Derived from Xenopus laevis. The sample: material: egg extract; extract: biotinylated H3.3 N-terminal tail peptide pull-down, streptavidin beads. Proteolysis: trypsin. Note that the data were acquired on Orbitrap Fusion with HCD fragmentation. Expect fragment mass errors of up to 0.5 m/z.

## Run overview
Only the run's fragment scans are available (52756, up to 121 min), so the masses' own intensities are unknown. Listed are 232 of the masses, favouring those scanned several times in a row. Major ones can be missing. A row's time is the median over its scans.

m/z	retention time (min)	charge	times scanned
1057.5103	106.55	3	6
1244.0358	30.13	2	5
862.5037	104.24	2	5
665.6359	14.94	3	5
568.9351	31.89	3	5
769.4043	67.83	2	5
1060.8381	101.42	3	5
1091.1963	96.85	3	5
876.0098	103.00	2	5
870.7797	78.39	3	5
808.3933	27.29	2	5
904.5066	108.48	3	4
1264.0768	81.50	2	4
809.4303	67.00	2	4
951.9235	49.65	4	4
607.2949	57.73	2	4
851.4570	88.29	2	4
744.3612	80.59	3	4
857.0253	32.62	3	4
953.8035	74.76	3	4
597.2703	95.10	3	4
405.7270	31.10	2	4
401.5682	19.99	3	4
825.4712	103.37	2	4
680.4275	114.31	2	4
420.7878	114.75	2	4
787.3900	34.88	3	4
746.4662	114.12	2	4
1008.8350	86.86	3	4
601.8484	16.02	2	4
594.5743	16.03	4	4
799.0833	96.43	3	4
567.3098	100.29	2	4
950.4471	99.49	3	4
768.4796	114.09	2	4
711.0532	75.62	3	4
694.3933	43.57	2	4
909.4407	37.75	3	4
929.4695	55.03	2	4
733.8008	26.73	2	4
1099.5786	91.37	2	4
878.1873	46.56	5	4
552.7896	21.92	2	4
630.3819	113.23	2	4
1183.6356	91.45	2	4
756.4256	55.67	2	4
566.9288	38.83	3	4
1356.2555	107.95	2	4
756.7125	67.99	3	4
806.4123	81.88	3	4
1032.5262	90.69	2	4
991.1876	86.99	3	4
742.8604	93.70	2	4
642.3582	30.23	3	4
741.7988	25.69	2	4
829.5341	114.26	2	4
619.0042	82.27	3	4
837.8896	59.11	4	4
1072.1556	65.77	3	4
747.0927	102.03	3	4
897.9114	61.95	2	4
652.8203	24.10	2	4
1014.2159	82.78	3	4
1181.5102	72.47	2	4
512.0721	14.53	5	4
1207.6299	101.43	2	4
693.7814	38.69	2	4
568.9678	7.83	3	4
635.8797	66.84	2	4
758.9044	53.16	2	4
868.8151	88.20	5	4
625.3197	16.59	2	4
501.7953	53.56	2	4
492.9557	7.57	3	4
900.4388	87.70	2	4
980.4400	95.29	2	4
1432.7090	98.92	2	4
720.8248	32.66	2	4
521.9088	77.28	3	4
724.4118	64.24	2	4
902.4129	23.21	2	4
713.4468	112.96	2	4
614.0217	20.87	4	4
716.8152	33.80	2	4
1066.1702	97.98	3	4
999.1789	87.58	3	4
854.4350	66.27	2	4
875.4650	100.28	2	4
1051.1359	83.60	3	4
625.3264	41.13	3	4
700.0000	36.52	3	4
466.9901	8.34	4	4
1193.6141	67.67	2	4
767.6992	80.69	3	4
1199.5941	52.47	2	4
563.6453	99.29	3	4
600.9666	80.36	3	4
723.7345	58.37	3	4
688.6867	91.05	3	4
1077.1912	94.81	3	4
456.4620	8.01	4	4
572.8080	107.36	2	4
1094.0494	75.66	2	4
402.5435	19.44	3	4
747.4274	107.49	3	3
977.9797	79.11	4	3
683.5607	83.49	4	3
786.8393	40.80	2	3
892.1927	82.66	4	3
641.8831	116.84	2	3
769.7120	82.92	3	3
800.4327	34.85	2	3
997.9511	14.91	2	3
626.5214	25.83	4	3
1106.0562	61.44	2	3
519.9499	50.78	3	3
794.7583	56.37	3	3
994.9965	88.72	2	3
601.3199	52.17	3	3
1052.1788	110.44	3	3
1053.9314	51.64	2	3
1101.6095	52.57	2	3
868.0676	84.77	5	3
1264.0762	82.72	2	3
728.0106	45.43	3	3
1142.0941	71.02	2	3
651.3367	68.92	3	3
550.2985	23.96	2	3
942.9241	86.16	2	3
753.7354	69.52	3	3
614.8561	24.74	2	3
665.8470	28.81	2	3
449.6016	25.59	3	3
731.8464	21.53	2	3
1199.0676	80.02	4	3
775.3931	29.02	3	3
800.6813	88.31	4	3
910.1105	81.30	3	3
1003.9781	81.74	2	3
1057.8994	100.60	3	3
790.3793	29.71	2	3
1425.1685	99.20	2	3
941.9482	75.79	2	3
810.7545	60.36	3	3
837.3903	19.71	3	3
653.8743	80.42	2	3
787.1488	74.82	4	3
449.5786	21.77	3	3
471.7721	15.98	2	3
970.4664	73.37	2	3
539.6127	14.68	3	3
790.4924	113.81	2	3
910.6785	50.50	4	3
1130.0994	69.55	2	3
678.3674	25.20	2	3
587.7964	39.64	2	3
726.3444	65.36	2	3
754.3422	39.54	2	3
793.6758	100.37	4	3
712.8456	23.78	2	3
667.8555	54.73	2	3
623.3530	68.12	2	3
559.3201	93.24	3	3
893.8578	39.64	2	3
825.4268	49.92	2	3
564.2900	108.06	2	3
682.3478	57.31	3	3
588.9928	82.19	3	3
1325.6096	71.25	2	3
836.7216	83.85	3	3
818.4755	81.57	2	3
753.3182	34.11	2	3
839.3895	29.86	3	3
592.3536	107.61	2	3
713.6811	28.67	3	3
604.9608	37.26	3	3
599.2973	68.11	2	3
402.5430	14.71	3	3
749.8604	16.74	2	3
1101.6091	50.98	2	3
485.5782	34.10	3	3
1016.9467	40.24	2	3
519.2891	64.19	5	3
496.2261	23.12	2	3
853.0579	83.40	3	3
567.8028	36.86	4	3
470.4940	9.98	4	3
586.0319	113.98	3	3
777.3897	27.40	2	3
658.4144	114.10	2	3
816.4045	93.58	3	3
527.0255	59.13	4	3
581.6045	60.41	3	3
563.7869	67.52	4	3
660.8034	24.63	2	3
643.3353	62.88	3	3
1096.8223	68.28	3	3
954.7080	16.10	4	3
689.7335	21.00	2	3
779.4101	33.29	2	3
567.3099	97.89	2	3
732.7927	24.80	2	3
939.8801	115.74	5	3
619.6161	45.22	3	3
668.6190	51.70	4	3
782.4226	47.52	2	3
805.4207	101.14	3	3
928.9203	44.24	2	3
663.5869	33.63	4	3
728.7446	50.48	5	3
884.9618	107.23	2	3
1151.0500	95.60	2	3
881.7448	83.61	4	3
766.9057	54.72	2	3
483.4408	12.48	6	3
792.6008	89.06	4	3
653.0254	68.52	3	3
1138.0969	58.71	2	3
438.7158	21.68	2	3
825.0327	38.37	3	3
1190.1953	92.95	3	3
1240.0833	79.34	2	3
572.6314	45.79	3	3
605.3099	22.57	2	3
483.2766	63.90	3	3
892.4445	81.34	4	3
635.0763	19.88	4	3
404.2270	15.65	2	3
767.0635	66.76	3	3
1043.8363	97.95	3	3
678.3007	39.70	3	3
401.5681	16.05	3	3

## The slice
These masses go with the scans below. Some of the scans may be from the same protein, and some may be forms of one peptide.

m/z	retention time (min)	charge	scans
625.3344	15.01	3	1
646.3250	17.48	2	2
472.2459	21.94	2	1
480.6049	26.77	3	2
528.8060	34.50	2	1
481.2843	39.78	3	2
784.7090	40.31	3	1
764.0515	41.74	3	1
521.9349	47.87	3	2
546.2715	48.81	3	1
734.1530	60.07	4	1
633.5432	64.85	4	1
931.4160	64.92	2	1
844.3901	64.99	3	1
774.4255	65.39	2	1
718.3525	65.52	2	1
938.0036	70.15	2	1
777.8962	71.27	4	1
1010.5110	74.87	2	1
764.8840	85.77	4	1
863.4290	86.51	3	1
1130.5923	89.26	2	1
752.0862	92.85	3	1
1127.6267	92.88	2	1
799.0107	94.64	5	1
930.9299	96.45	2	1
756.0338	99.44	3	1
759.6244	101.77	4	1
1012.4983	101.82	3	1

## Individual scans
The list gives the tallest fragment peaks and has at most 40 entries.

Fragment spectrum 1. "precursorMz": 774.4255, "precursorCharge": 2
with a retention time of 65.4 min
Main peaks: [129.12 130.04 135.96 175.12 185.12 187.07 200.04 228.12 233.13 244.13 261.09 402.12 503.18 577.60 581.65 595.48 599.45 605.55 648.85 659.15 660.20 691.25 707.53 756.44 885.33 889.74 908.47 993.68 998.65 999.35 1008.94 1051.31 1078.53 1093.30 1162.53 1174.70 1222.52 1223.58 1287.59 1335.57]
Peak labels:
ion	m/z
y4	503.18
y6 +GV	659.15
y8 +LL	885.33
y9 +N	999.35
y12 +NSS	1287.59
b2 +FL	261.09
a2	233.13
Matches:
1. FLNSSNLLGVQVEK | high
Protein: DEP domain-containing protein 7 (depdc7, Q6AZT6)

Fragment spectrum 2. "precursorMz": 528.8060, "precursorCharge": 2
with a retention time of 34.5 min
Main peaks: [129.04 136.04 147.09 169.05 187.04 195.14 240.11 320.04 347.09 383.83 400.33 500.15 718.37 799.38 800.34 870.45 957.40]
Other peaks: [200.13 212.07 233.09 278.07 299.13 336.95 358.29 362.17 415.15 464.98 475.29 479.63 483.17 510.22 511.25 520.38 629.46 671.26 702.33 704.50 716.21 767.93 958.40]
Peak labels:
ion	m/z
y1 +K	147.09
y3 +NT	362.17
y4 +L	475.29
y6 +NL	702.33
y7 +P	799.38
y7^2+	400.33
y8 +A	870.45
y9 +S	957.40
b2 +VS	187.04
y1-18	129.04
b2-18	169.05
b3-18	240.11
y7 isotope	800.34
y9 isotope	958.40
Matches:
1. VSAPNLLNTK | very high
Protein: Ribosome quality control complex subunit NEMF (nemf.L, A0A1L8F9T4)

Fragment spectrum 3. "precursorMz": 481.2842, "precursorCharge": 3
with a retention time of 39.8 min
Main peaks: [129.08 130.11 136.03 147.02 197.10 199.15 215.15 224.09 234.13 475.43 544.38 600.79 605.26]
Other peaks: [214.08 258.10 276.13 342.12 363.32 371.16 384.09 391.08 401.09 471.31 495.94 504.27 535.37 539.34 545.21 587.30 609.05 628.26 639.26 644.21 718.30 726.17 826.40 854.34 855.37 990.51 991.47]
Peak labels:
ion	m/z
y1 +K	147.02
y2 +S	234.13
y9	990.51
y10^2+ +P	544.38
y10^3+	363.32
y11^2+ +L	600.79
y11^3+	401.09
b11^2+	605.26
y1-18	129.08
b2-18	224.09
b10-18^2+	539.34
a2	214.08
y9^2+ or b9-18^2+	495.94
b5-18 or y10-18^2+	535.37
precursor-18^3+	475.43
Matches:
1. QLLPTGLRESISK | high
Protein: Importin 9 L homeolog isoform X1 (ipo9.L, A0A8J0UEZ2)

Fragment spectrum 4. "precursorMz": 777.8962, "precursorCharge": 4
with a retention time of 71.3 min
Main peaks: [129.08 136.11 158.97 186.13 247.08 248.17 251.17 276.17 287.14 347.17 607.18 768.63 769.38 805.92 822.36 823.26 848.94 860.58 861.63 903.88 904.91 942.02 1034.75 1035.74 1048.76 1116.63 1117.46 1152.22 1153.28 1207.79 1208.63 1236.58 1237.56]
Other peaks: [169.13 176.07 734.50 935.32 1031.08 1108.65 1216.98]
Peak labels:
ion	m/z
y2 +TK	248.17
y3 +V	347.17
y5 +PY	607.18
y7 +NT	822.36
y8 +I	935.32
y9 +L	1048.76
y11 +GM	1236.58
y19^2+	1034.75
y20^2+ +Y	1116.63
y21^2+ +A	1152.22
y21^3+	768.63
y24^3+ +MFQ	903.88
b2 +TG	158.97
b3 +Q	287.14
b19^2+	1031.08
y1-18	129.08
imm. Y	136.11
y7 isotope	823.26
Matches:
1. TGQIMFQAYGDKQGPLHGMLINTPYVTK | very high
Protein: acetyl-CoA carboxylase (acaca.S, A0A1L8H7I7)

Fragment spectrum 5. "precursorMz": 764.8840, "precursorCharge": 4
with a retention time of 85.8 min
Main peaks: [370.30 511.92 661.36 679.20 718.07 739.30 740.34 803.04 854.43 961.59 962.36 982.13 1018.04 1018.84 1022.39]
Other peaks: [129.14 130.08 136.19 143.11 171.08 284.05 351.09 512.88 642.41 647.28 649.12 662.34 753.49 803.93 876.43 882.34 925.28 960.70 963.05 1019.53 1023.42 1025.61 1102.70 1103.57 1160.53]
Peak labels:
ion	m/z
y3 +GFK	351.09
y5 +YK	642.41
y6 +P	739.30
y6^2+	370.30
y7 +D	854.43
y8 +A	925.28
y9 +P	1022.39
y24^3+	963.05
b2 +IG	171.08
b3 +L	284.05
b8	882.34
b11^2+ +HMF	649.12
b12^2+ +H	718.07
b16^2+	960.70
b17^2+ +D	1018.04
b17^3+	679.20
y1-18	129.14
y13-18^2+	753.49
b13^3+ or y9^2+	511.92
b14^2+ or y14-18^2+	803.04
b9 or y17^2+	1019.53
imm. Y	136.19
y6 isotope	740.34
y9 isotope	1023.42
Matches:
1. IGLAEEIRHMFHVAWEDPADPYKGFK | very high
Protein: acetyl-CoA carboxylase (acaca.S, A0A1L8H7I7)

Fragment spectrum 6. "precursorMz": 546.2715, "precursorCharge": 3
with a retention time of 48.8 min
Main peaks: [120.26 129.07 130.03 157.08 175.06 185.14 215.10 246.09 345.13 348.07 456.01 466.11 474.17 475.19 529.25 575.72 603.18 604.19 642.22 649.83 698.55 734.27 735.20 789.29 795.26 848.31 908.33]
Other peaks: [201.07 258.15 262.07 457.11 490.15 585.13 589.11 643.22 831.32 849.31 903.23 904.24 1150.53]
Peak labels:
ion	m/z
y1 +R	175.06
y3 +GI	345.13
y4 +E	474.17
y5 +E	603.18
y6 +M	734.27
y7 +N	848.31
b4^2+	201.07
b5 +E	529.25
b6 +I	642.22
b7 +F	789.29
b8 +N	903.23
y1-18	157.08
y5-18	585.13
y7-17	831.32
y4 isotope	475.19
y5 isotope	604.19
b6 isotope	643.22
y6 isotope	735.20
y7 isotope	849.31
Matches:
1. VKGDEIFNMEEGIR | very high
Protein: Importin 9 L homeolog isoform X1 (ipo9.L, A0A8J0UEZ2)

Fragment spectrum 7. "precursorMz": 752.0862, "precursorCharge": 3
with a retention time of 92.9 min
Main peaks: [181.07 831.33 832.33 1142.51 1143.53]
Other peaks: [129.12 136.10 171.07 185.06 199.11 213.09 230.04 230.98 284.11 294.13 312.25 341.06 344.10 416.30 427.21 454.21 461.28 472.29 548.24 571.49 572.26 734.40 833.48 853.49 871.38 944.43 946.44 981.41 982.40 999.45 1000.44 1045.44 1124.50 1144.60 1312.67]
Peak labels:
ion	m/z
y5	461.28
y5^2+	230.98
y6 +S	548.24
y7 +W	734.40
y8 +P	831.33
y8^2+	416.30
y9 +L	944.43
y10 +T	1045.44
y11 +P	1142.51
y13 +GI	1312.67
b2 +IA	185.06
b5 +SSI	472.29
b9	871.38
b11 +AG	999.45
y1-18	129.12
y11-18	1124.50
b4-18	341.06
b5-18	454.21
b9-18	853.49
b11-18	981.41
y8 isotope	832.33
b11 isotope	1000.44
y11 isotope	1143.53
Matches:
1. IASSIVAQTAGIPTLPWSGSGLK | very high
Protein: acetyl-CoA carboxylase (acaca.S, A0A1L8H7I7)

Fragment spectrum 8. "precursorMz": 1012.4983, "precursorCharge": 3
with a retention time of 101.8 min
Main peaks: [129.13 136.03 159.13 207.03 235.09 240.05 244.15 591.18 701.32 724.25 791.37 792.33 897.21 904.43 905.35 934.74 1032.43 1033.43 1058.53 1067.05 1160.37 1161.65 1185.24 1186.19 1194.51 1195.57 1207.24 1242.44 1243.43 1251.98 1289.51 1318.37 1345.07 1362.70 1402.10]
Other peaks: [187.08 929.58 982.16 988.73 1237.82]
Peak labels:
ion	m/z
y5	591.18
y7 +AE	791.37
y8 +L	904.43
y9 +Q	1032.43
y10 +K	1160.37
y11 +E	1289.51
y20^2+	1194.51
y21^2+ +D	1251.98
y22^2+ +W	1345.07
y23^3+ +L	934.74
y24^3+ +Y	988.73
b2 +AY	235.09
b12^2+	724.25
b15-18^2+	929.58
a2	207.03
imm. Y	136.03
imm. W	159.13
y8 isotope	905.35
y9 isotope	1033.43
Matches:
1. AYLWDNNKDVVEWLEKQLAEEEGTR | very high
Protein: acetyl-CoA carboxylase (acaca.S, A0A1L8H7I7)

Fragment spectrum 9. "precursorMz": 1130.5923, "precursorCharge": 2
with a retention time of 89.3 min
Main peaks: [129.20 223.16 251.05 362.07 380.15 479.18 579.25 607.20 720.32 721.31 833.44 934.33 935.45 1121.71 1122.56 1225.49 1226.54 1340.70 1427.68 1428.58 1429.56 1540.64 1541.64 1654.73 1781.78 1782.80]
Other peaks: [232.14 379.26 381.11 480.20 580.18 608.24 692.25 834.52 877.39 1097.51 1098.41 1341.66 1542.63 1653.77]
Peak labels:
ion	m/z
y2 +GR	232.14
y3 +F	379.26
y5 +SL	579.25
y8 +NAI	877.39
y9 +G	934.33
y10 +Y	1097.51
y11 +Q	1225.49
y12 +D	1340.70
y13 +S	1427.68
y14 +L	1540.64
y15 +I	1653.77
y16 +Q	1781.78
b2 +HL	251.05
b3 +E	380.15
b4 +V	479.18
b5 +Q	607.20
b6 +I	720.32
b7 +L	833.44
b3-18	362.07
a2	223.16
y6 or a6	692.25
precursor-18^2+	1121.71
b3 isotope	381.11
b4 isotope	480.20
b5 isotope	608.24
b6 isotope	721.31
b7 isotope	834.52
y12 isotope	1341.66
y13 isotope	1428.58
y14 isotope	1541.64
y16 isotope	1782.80
Matches:
1. HLEVQILSDQYGNAISLFGR | very high
Protein: acetyl-CoA carboxylase (acaca.S, A0A1L8H7I7)

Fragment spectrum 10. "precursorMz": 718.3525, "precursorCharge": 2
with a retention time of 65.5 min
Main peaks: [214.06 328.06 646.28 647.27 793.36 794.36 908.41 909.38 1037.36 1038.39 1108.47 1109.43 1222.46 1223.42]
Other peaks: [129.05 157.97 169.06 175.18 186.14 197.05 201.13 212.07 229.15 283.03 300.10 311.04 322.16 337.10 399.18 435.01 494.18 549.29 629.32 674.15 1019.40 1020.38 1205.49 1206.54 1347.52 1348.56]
Peak labels:
ion	m/z
y1 +R	175.18
y2 +F	322.16
y3 +L	435.01
y4 +N	549.29
y5 +P	646.28
y6 +F	793.36
y7 +D	908.41
y8 +E	1037.36
y9 +A	1108.47
y10 +N	1222.46
b2 +VN	214.06
b3 +N	328.06
b4 +A	399.18
y1-17	157.97
y5-17	629.32
y8-18	1019.40
y10-17	1205.49
b2-17	197.05
b3-17	311.04
a2	186.14
a3	300.10
y6 isotope	794.36
y7 isotope	909.38
y8 isotope	1038.39
y9 isotope	1109.43
Matches:
1. VNNAEDFPNLFR | very high
Protein: acetyl-CoA carboxylase (acaca.S, A0A1L8H7I7)

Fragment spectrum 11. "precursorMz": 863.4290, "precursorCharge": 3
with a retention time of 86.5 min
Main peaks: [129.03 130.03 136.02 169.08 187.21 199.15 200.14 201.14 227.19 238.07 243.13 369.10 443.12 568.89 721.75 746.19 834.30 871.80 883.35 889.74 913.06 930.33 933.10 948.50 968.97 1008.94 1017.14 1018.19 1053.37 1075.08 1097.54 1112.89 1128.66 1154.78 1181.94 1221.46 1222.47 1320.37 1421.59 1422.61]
Peak labels:
ion	m/z
y10	1221.46
y11 +V	1320.37
y12 +T	1421.59
y16^2+	889.74
y17^2+ +S	933.10
y19^2+ +PA	1017.14
y22^2+ +EEA	1181.94
b2 +II	227.19
y1-18	129.03
a2	199.15
y12 isotope	1422.61
Matches:
1. IIEEAPASIATATVFEHMEQCAVK | high
Protein: a variant or close relative of acetyl-CoA carboxylase (acaca.S, A0A1L8H7I7)

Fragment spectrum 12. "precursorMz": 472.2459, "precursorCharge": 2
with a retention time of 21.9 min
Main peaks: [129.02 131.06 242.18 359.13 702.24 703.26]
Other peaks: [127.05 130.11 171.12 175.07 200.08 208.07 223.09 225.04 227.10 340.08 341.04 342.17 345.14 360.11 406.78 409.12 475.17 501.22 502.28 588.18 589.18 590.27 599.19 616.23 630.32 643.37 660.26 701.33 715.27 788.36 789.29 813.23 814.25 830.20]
Peak labels:
ion	m/z
y1 +R	175.07
y3 +PS	359.13
y5 +DD	589.18
y6 +L	702.24
y7 +Q	830.20
b2 +LQ	242.18
y3-17	342.17
y7-18^2+	406.78
b2-17	225.04
y3 isotope	360.11
y5 isotope	590.27
y6 isotope	703.26
Matches:
1. LQLDDPSR | high
Protein: acetyl-CoA carboxylase (acaca.S, A0A1L8H7I7)

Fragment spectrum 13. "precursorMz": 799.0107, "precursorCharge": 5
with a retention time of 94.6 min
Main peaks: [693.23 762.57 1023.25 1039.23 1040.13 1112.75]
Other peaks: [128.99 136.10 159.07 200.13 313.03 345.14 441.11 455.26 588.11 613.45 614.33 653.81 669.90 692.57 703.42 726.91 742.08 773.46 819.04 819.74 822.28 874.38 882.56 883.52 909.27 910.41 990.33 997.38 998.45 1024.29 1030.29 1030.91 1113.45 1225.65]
Peak labels:
ion	m/z
y7	773.46
y8 +H	910.41
y9 +S	997.38
y11^2+ +LD	613.45
y12^2+ +I	669.90
y13^2+ +N	726.91
y14^2+ +A	762.57
y19^2+	1039.23
y19^3+	693.23
y20^2+ +F	1112.75
y20^3+	742.08
b5	588.11
b7 +YA	822.28
b8 +S	909.27
b8^2+	455.26
b9 +N	1023.25
y1-18	128.99
y15^2+ or y22^3+	819.04
y18^2+ or y27^3+	990.33
y11 or b22-18^2+	1225.65
y9 isotope	998.45
b9 isotope	1024.29
Matches:
1. KEMAQYASNITSVLCQFPSQQIANILDSHAATLNRK | high
Protein: acetyl-CoA carboxylase (acaca.S, A0A1L8H7I7)

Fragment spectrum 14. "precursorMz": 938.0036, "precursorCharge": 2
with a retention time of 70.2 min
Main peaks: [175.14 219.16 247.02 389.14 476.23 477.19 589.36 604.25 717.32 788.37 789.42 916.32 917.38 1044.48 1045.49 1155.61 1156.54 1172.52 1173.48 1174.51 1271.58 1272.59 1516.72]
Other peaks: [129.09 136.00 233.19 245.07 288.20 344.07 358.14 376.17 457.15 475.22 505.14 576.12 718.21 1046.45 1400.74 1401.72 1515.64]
Peak labels:
ion	m/z
y1 +R	175.14
y2 +I	288.20
y3 +T	389.14
y4 +S	476.23
y5 +L	589.36
y6 +Q	717.32
y7 +A	788.37
y8 +Q	916.32
y9 +Q	1044.48
y10 +Q	1172.52
y11 +V	1271.58
y12 +E	1400.74
y13 +D	1515.64
b2 +VF	247.02
b4 +LD	475.22
b5 +E	604.25
b4-18	457.15
a2	219.16
a5	576.12
y6 isotope	718.21
y7 isotope	789.42
y8 isotope	917.38
y9 isotope	1045.49
y10 isotope	1173.48
y12 isotope	1401.72
Matches:
1. VFLDEVQQQAQLSTIR | very high
Protein: Eukaryotic translation initiation factor 3 subunit L (eif3l, Q8AVJ0)

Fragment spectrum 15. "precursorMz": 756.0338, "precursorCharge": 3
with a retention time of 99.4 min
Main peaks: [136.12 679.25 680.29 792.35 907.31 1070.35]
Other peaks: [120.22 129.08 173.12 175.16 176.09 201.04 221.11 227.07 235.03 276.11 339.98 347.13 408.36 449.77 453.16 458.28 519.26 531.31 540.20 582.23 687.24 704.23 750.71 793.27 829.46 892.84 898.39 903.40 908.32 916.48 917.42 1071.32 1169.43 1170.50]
Peak labels:
ion	m/z
y1 +R	175.16
y3 +MF	453.16
y3^2+	227.07
y4 +E	582.23
y5 +P	679.25
y6 +I	792.35
y7 +D	907.31
y8 +Y	1070.35
y9 +V	1169.43
b2 +FQ	276.11
b3 +A	347.13
b10-18^2+	540.20
b16-18^2+	898.39
imm. Y	136.12
y6 isotope	793.27
y7 isotope	908.32
y8 isotope	1071.32
y9 isotope	1170.50
Matches:
1. FQAQSLGTTYVYDIPEMFR | very high
Protein: acetyl-CoA carboxylase (acaca.S, A0A1L8H7I7)

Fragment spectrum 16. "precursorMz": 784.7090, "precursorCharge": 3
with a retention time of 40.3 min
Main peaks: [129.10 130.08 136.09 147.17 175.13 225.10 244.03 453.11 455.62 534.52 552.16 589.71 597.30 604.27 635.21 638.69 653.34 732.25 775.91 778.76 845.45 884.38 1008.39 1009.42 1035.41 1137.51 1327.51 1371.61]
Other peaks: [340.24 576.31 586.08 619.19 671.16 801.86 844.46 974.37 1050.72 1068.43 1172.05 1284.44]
Peak labels:
ion	m/z
y1 +R	175.13
y5	604.27
y6 +Q	732.25
y7 +L	845.45
y8 +Y	1008.39
y9 +E	1137.51
y10 +F	1284.44
y11 +S	1371.61
b2 +HS	225.10
b3 +D	340.24
b4 +L	453.11
b5 +V	552.16
b6 +T	653.34
b8^2+ +KE	455.62
b10 +AS	1068.43
b10^2+	534.52
b14-18^2+	801.86
precursor-18^3+	778.76
imm. Y	136.09
Matches:
1. HSDLVTKEASFEYLQNEGER | very high
Protein: acetyl-CoA carboxylase (acaca.S, A0A1L8H7I7)

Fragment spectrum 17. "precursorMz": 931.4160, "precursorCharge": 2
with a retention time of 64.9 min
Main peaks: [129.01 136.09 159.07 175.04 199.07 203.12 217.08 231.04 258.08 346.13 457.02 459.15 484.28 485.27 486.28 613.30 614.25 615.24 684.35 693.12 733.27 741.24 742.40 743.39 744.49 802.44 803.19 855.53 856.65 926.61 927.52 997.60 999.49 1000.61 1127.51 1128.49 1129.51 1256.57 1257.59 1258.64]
Peak labels: nothing assigned
Matches: no confident match

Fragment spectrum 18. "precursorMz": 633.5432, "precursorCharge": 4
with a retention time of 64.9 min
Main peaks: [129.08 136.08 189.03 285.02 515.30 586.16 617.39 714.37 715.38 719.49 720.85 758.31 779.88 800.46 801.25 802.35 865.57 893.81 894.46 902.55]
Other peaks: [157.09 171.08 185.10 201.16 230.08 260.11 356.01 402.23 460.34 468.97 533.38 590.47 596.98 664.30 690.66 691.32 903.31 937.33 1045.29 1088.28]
Peak labels:
ion	m/z
y2 +HE	285.02
y5 +GED	586.16
y7 +TL	800.46
y8 +H	937.33
y9^2+ +K	533.38
y11^2+ +FD	664.30
y12^2+ +L	720.85
y15^2+ +AEY	902.55
y19^2+	1088.28
y20^3+ +P	758.31
b2 +MG	189.03
b3 +A	260.11
b2-18	171.08
imm. Y	136.08
Matches:
1. MGAPSNGLAEYLFDKHTLGEDHE | very high
Protein: Ferritin heavy chain, oocyte isoform (Q7SXA6)

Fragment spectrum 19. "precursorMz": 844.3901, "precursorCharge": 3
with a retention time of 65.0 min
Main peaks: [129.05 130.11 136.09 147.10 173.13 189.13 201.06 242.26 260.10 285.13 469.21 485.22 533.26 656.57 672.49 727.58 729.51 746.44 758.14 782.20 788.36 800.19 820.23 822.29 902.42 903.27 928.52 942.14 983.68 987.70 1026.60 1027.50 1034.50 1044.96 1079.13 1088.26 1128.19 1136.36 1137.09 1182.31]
The same neutral mass as scan 18, in a different charge state and at about the same time. Shared peaks include scan 18's b2, b3, y2, y9^2+, y15^2+, y19^2+ and y20^3+.
Peak labels:
ion	m/z
y2 +HE	285.13
y8^2+	469.21
y9^2+ +K	533.26
y15^2+	902.42
y17^2+ +GL	987.70
y18^2+ +N	1044.96
y19^2+ +S	1088.26
y20^2+ +P	1136.36
y20^3+	758.14
b2 +MG	189.13
b3 +A	260.10
b10	928.52
imm. Y	136.09
Matches:
1. MGAPSNGLAEYLFDKHTLGEDHE | very high
Protein: Ferritin heavy chain, oocyte isoform (Q7SXA6)

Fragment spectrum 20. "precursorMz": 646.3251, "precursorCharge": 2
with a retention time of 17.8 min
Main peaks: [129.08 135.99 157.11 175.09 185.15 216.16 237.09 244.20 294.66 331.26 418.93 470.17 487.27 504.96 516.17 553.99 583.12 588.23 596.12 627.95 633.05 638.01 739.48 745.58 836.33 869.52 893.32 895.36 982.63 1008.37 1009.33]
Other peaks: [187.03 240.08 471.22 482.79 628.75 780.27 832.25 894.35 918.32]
Peak labels:
ion	m/z
y1 +R	175.09
y2 +R	331.26
y4 +GV	487.27
y5 +T	588.23
y6 +C[Trioxidation]	739.48
y7 +P	836.33
y7^2+	418.93
y8 +G	893.32
y9 +D	1008.37
y9^2+	504.96
b2 +AL	185.15
y4-17	470.17
a2 or y1-18	157.11
y8 isotope	894.35
y9 isotope	1009.33
Matches:
1. ALVDGPC[Trioxidation]TGVRR | high
Protein: Large ribosomal subunit protein eL14 (LOC121394610, A0A1L8FWH1)

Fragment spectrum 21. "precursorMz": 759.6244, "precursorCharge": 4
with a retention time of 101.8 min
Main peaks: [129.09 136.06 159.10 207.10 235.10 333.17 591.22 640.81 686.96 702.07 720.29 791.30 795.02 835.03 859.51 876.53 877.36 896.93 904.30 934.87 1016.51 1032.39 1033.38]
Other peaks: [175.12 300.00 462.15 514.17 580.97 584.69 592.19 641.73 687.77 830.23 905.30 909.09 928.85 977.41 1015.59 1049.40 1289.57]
The same neutral mass as scan 8, in a different charge state and at about the same time. Shared peaks include scan 8's b2, y5, y7, y8, y9, y11 and y23^3+.
Peak labels:
ion	m/z
y1 +R	175.12
y3 +GT	333.17
y4 +E	462.15
y5 +E	591.22
y6 +E	720.29
y7 +A	791.30
y8 +L	904.30
y9 +Q	1032.39
y10^2+ +K	580.97
y11 +E	1289.57
y12^2+ +L	702.07
y13^2+ +W	795.02
y14^2+ +E	859.51
y15^2+ +V	909.09
y21^3+	835.03
y22^3+ +W	896.93
y23^3+ +L	934.87
b2 +AY	235.10
a2	207.10
a8	977.41
imm. Y	136.06
imm. W	159.10
y8 isotope	905.30
Matches:
1. AYLWDNNKDVVEWLEKQLAEEEGTR | very high
Protein: acetyl-CoA carboxylase (acaca.S, A0A1L8H7I7)

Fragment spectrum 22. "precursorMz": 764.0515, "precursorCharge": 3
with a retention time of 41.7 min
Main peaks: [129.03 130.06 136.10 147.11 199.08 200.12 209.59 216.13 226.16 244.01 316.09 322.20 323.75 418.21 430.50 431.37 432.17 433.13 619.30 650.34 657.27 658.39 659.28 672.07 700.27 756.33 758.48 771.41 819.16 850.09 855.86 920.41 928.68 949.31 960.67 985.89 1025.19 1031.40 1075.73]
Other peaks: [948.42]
Peak labels:
ion	m/z
y5^2+	323.75
y11^2+	672.07
y16^2+	928.68
y17^2+ +D	985.89
b5	619.30
b8 +ESL	948.42
imm. Y	136.10
Matches:
1. YRDLAESLPQQEVDLDSRR | high
Protein: Mini-chromosome maintenance complex-binding protein (mcmbp, Q7ZYP6)

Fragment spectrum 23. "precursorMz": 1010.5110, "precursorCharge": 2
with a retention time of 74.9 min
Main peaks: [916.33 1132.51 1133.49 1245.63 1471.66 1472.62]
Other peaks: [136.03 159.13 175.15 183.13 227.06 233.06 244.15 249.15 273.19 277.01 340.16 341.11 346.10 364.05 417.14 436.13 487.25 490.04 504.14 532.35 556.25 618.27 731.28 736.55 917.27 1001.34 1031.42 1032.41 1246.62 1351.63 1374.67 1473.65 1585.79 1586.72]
Peak labels:
ion	m/z
y1 +R	175.15
y5	618.27
y6 +I	731.28
y8 +GQ	916.33
y9 +D	1031.42
y10 +T	1132.51
y11 +L	1245.63
y12 +E	1374.67
y13 +P	1471.66
y13^2+	736.55
y14 +N	1585.79
b2 +IY	277.01
b3 +S	364.05
b3-18	346.10
b4-18	417.14
a2	249.15
precursor-18^2+	1001.34
imm. Y	136.03
y8 isotope	917.27
y9 isotope	1032.41
y10 isotope	1133.49
y11 isotope	1246.62
y13 isotope	1472.62
Matches:
1. IYSANPELTDGQIQAMLR | very high
Protein: acetyl-CoA carboxylase (acaca.S, A0A1L8H7I7)

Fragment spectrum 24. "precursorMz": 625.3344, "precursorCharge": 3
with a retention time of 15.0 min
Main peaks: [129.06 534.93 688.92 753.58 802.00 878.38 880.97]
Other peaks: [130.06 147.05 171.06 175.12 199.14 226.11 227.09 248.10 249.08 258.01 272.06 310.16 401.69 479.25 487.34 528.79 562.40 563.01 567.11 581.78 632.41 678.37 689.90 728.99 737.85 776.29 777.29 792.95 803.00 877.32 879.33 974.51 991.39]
Peak labels:
ion	m/z
y1 +K	147.05
y2 +T	248.10
y5^2+ +ELE	310.16
y11^2+	632.41
y12^2+ +I	688.92
y13^2+ +E	753.58
y14^2+ +P	802.00
y14^3+	534.93
y16^2+ +GT	880.97
b2 +LG	171.06
b3 +T	272.06
y1-18	129.06
y14-18^2+	792.95
Matches:
1. LGTPEISSADRKELETK | very high
Protein: acetyl-CoA carboxylase (acaca.S, A0A1L8H7I7)

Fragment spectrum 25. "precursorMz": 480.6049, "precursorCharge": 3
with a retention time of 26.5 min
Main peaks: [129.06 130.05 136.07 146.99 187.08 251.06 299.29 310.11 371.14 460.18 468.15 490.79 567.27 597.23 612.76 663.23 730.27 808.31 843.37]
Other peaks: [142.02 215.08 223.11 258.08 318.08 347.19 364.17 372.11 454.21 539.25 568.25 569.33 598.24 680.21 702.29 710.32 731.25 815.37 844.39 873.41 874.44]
Peak labels:
ion	m/z
y1 +K	146.99
y3 +AE	347.19
y4 +L	460.18
y5 +H	597.23
y5^2+	299.29
y6 +I	710.32
y7 +Y	873.41
b3 +RVD	371.14
b4 +P	468.15
b5 +V	567.27
b6 +Y	730.27
b7 +I	843.37
b8^2+ +H	490.79
y2-18	258.08
a1	129.06
a5	539.25
imm. Y	136.07
b3 isotope	372.11
b5 isotope	568.25
b6 isotope	731.25
b7 isotope	844.39
Matches:
1. RVDPVYIHLAEK | very high
Protein: acetyl-CoA carboxylase (acaca.S, A0A1L8H7I7)

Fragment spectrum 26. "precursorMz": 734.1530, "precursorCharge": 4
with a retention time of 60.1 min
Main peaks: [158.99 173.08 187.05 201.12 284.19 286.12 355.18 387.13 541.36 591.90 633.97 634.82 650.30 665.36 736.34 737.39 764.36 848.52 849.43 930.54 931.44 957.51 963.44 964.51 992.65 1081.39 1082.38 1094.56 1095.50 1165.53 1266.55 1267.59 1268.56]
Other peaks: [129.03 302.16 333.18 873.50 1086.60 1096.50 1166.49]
Peak labels:
ion	m/z
y2 +HK	284.19
y6	736.34
y18^2+	992.65
b6	665.36
b6^2+	333.18
b7 +V	764.36
b16^2+	873.50
b17^2+ +N	930.54
a1 or y1-18	129.03
imm. W	158.99
Matches:
1. RIPVQAVWAGWGHASENPKLPELLHK | high
Protein: acetyl-CoA carboxylase (acaca.S, A0A1L8H7I7)

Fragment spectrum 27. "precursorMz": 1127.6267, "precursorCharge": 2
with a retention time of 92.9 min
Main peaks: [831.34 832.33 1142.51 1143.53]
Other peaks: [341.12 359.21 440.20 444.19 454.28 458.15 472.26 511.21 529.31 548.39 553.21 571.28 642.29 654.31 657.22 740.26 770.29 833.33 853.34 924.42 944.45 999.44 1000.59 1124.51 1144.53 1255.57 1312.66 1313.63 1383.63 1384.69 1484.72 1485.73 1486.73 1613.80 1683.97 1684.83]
Same neutral mass as scan 7, in a different charge state and at about the same time. Shared peaks include scan 7's b5, b11, y6, y8, y9, y11 and y13.
Peak labels:
ion	m/z
y6	548.39
y8 +PW	831.34
y9 +L	944.45
y11 +PT	1142.51
y12 +I	1255.57
y13 +G	1312.66
y14 +A	1383.63
y15 +T	1484.72
y17 +AQ	1683.97
b4	359.21
b5 +I	472.26
b6 +V	571.28
b7 +A	642.29
b8 +Q	770.29
b11 +TAG	999.44
y11-18	1124.51
b4-18	341.12
b5-18	454.28
b6-18	553.21
b9-18	853.34
b10-18	924.42
y8 isotope	832.33
b11 isotope	1000.59
y11 isotope	1143.53
y15 isotope	1485.73
y17 isotope	1684.83
Matches:
1. IASSIVAQTAGIPTLPWSGSGLK | very high
Protein: acetyl-CoA carboxylase (acaca.S, A0A1L8H7I7)

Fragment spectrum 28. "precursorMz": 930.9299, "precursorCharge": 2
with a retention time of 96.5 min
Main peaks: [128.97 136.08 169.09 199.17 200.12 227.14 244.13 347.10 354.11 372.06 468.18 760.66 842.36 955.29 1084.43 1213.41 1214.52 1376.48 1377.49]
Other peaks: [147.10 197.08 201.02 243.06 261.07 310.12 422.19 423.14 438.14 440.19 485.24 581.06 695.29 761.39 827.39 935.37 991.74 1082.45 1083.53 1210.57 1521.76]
Peak labels:
ion	m/z
y1 +K	147.10
y2 +P	244.13
y3 +C	347.10
y5 +YA	581.06
y6 +N	695.29
y7 +F	842.36
y8 +L	955.29
y9 +E	1084.43
y10 +E	1213.41
y11 +Y	1376.48
b4	372.06
b5 +I	485.24
y1-18	128.97
b4-18	354.11
b5-17	468.18
imm. Y	136.08
y10 isotope	1214.52
y11 isotope	1377.49
Matches:
1. GDAQIYEELFNYACPK | very high
Protein: Eukaryotic translation initiation factor 3 subunit L (eif3l, Q8AVJ0)

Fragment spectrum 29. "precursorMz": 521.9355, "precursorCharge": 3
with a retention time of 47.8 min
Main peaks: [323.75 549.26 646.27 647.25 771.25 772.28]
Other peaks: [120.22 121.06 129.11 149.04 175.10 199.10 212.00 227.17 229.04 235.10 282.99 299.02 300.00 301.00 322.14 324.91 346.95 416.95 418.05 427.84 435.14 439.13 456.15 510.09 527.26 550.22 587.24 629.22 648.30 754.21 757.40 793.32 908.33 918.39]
Compared with scan 10, the neutral mass is about 128.09 Da heavier. The peaks in common include scan 10's y1, y2, y3, y4, y5, y6 and y7. Shifted by that mass: scan 10's b3 to 456.15 (b4 here), b4 to 527.26 (b5 here).
Peak labels:
ion	m/z
y1 +R	175.10
y2 +F	322.14
y3 +L	435.14
y4 +N	549.26
y5 +P	646.27
y5^2+	323.75
y6 +F	793.32
y7 +D	908.33
b4	456.15
b4^2+	229.04
b5 +A	527.26
b7 +ED	771.25
b8 +F	918.39
b4-17	439.13
y4 isotope	550.22
y5 isotope	647.25
b7 isotope	772.28
Matches:
1. KVNNAEDFPNLFR | very high
Protein: acetyl-CoA carboxylase (acaca.S, A0A1L8H7I7)

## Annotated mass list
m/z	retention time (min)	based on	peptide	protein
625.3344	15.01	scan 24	LGTPEISSADRKELETK	acaca.S
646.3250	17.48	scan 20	ALVDGPC[Trioxidation]TGVRR	Large ribosomal subunit protein eL14 (A0A1L8FWH1)
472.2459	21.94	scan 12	LQLDDPSR	acaca.S
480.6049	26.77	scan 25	RVDPVYIHLAEK	acaca.S
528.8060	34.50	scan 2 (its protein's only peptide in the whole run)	VSAPNLLNTK	nemf.L (rests on one peptide)
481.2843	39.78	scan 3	QLLPTGLRESISK	ipo9.L
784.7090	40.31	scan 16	HSDLVTKEASFEYLQNEGER	acaca.S
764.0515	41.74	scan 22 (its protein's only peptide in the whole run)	YRDLAESLPQQEVDLDSRR	mcmbp (rests on one peptide)
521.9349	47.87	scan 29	KVNNAEDFPNLFR	acaca.S
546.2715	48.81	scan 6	VKGDEIFNMEEGIR	ipo9.L
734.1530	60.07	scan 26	RIPVQAVWAGWGHASENPKLPELLHK	acaca.S
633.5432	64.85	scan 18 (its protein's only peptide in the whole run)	MGAPSNGLAEYLFDKHTLGEDHE	Ferritin heavy chain, oocyte isoform (Q7SXA6) (rests on one peptide)
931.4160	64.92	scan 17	no label	-
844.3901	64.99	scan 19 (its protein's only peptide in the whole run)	MGAPSNGLAEYLFDKHTLGEDHE	Ferritin heavy chain, oocyte isoform (Q7SXA6) (rests on one peptide)
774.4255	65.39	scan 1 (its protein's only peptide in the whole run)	FLNSSNLLGVQVEK	depdc7 (rests on one peptide)
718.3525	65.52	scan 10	VNNAEDFPNLFR	acaca.S
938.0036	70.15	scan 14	VFLDEVQQQAQLSTIR	eif3l
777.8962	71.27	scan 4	TGQIMFQAYGDKQGPLHGMLINTPYVTK	acaca.S
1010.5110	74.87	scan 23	IYSANPELTDGQIQAMLR	acaca.S
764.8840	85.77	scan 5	IGLAEEIRHMFHVAWEDPADPYKGFK	acaca.S
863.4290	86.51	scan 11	IIEEAPASIATATVFEHMEQCAVK	a variant or close relative of acaca.S
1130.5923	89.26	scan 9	HLEVQILSDQYGNAISLFGR	acaca.S
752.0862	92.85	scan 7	IASSIVAQTAGIPTLPWSGSGLK	acaca.S
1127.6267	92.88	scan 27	IASSIVAQTAGIPTLPWSGSGLK	acaca.S
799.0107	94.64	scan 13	KEMAQYASNITSVLCQFPSQQIANILDSHAATLNRK	acaca.S
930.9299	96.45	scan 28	GDAQIYEELFNYACPK	eif3l
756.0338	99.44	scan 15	FQAQSLGTTYVYDIPEMFR	acaca.S
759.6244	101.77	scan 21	AYLWDNNKDVVEWLEKQLAEEEGTR	acaca.S
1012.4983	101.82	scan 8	AYLWDNNKDVVEWLEKQLAEEEGTR	acaca.S

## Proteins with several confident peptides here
- Scans 3 and 6: 2 peptides of Importin 9 L homeolog isoform X1 (ipo9.L, A0A8J0UEZ2). These scans cover residues 106-118 and 877-890 of its 1034 residues.
- Scans 4, 5, 7, 8, 9, 10, 11, 12, 13, 15, 16, 21, 23, 24, 25, 26, 27 and 29: 16 peptides of acetyl-CoA carboxylase (acaca.S, A0A1L8H7I7) or of its close relatives.
- Scans 14 and 28: 2 peptides of Eukaryotic translation initiation factor 3 subunit L (eif3l, Q8AVJ0). These scans cover residues 402-417 and 444-459 of its 562 residues.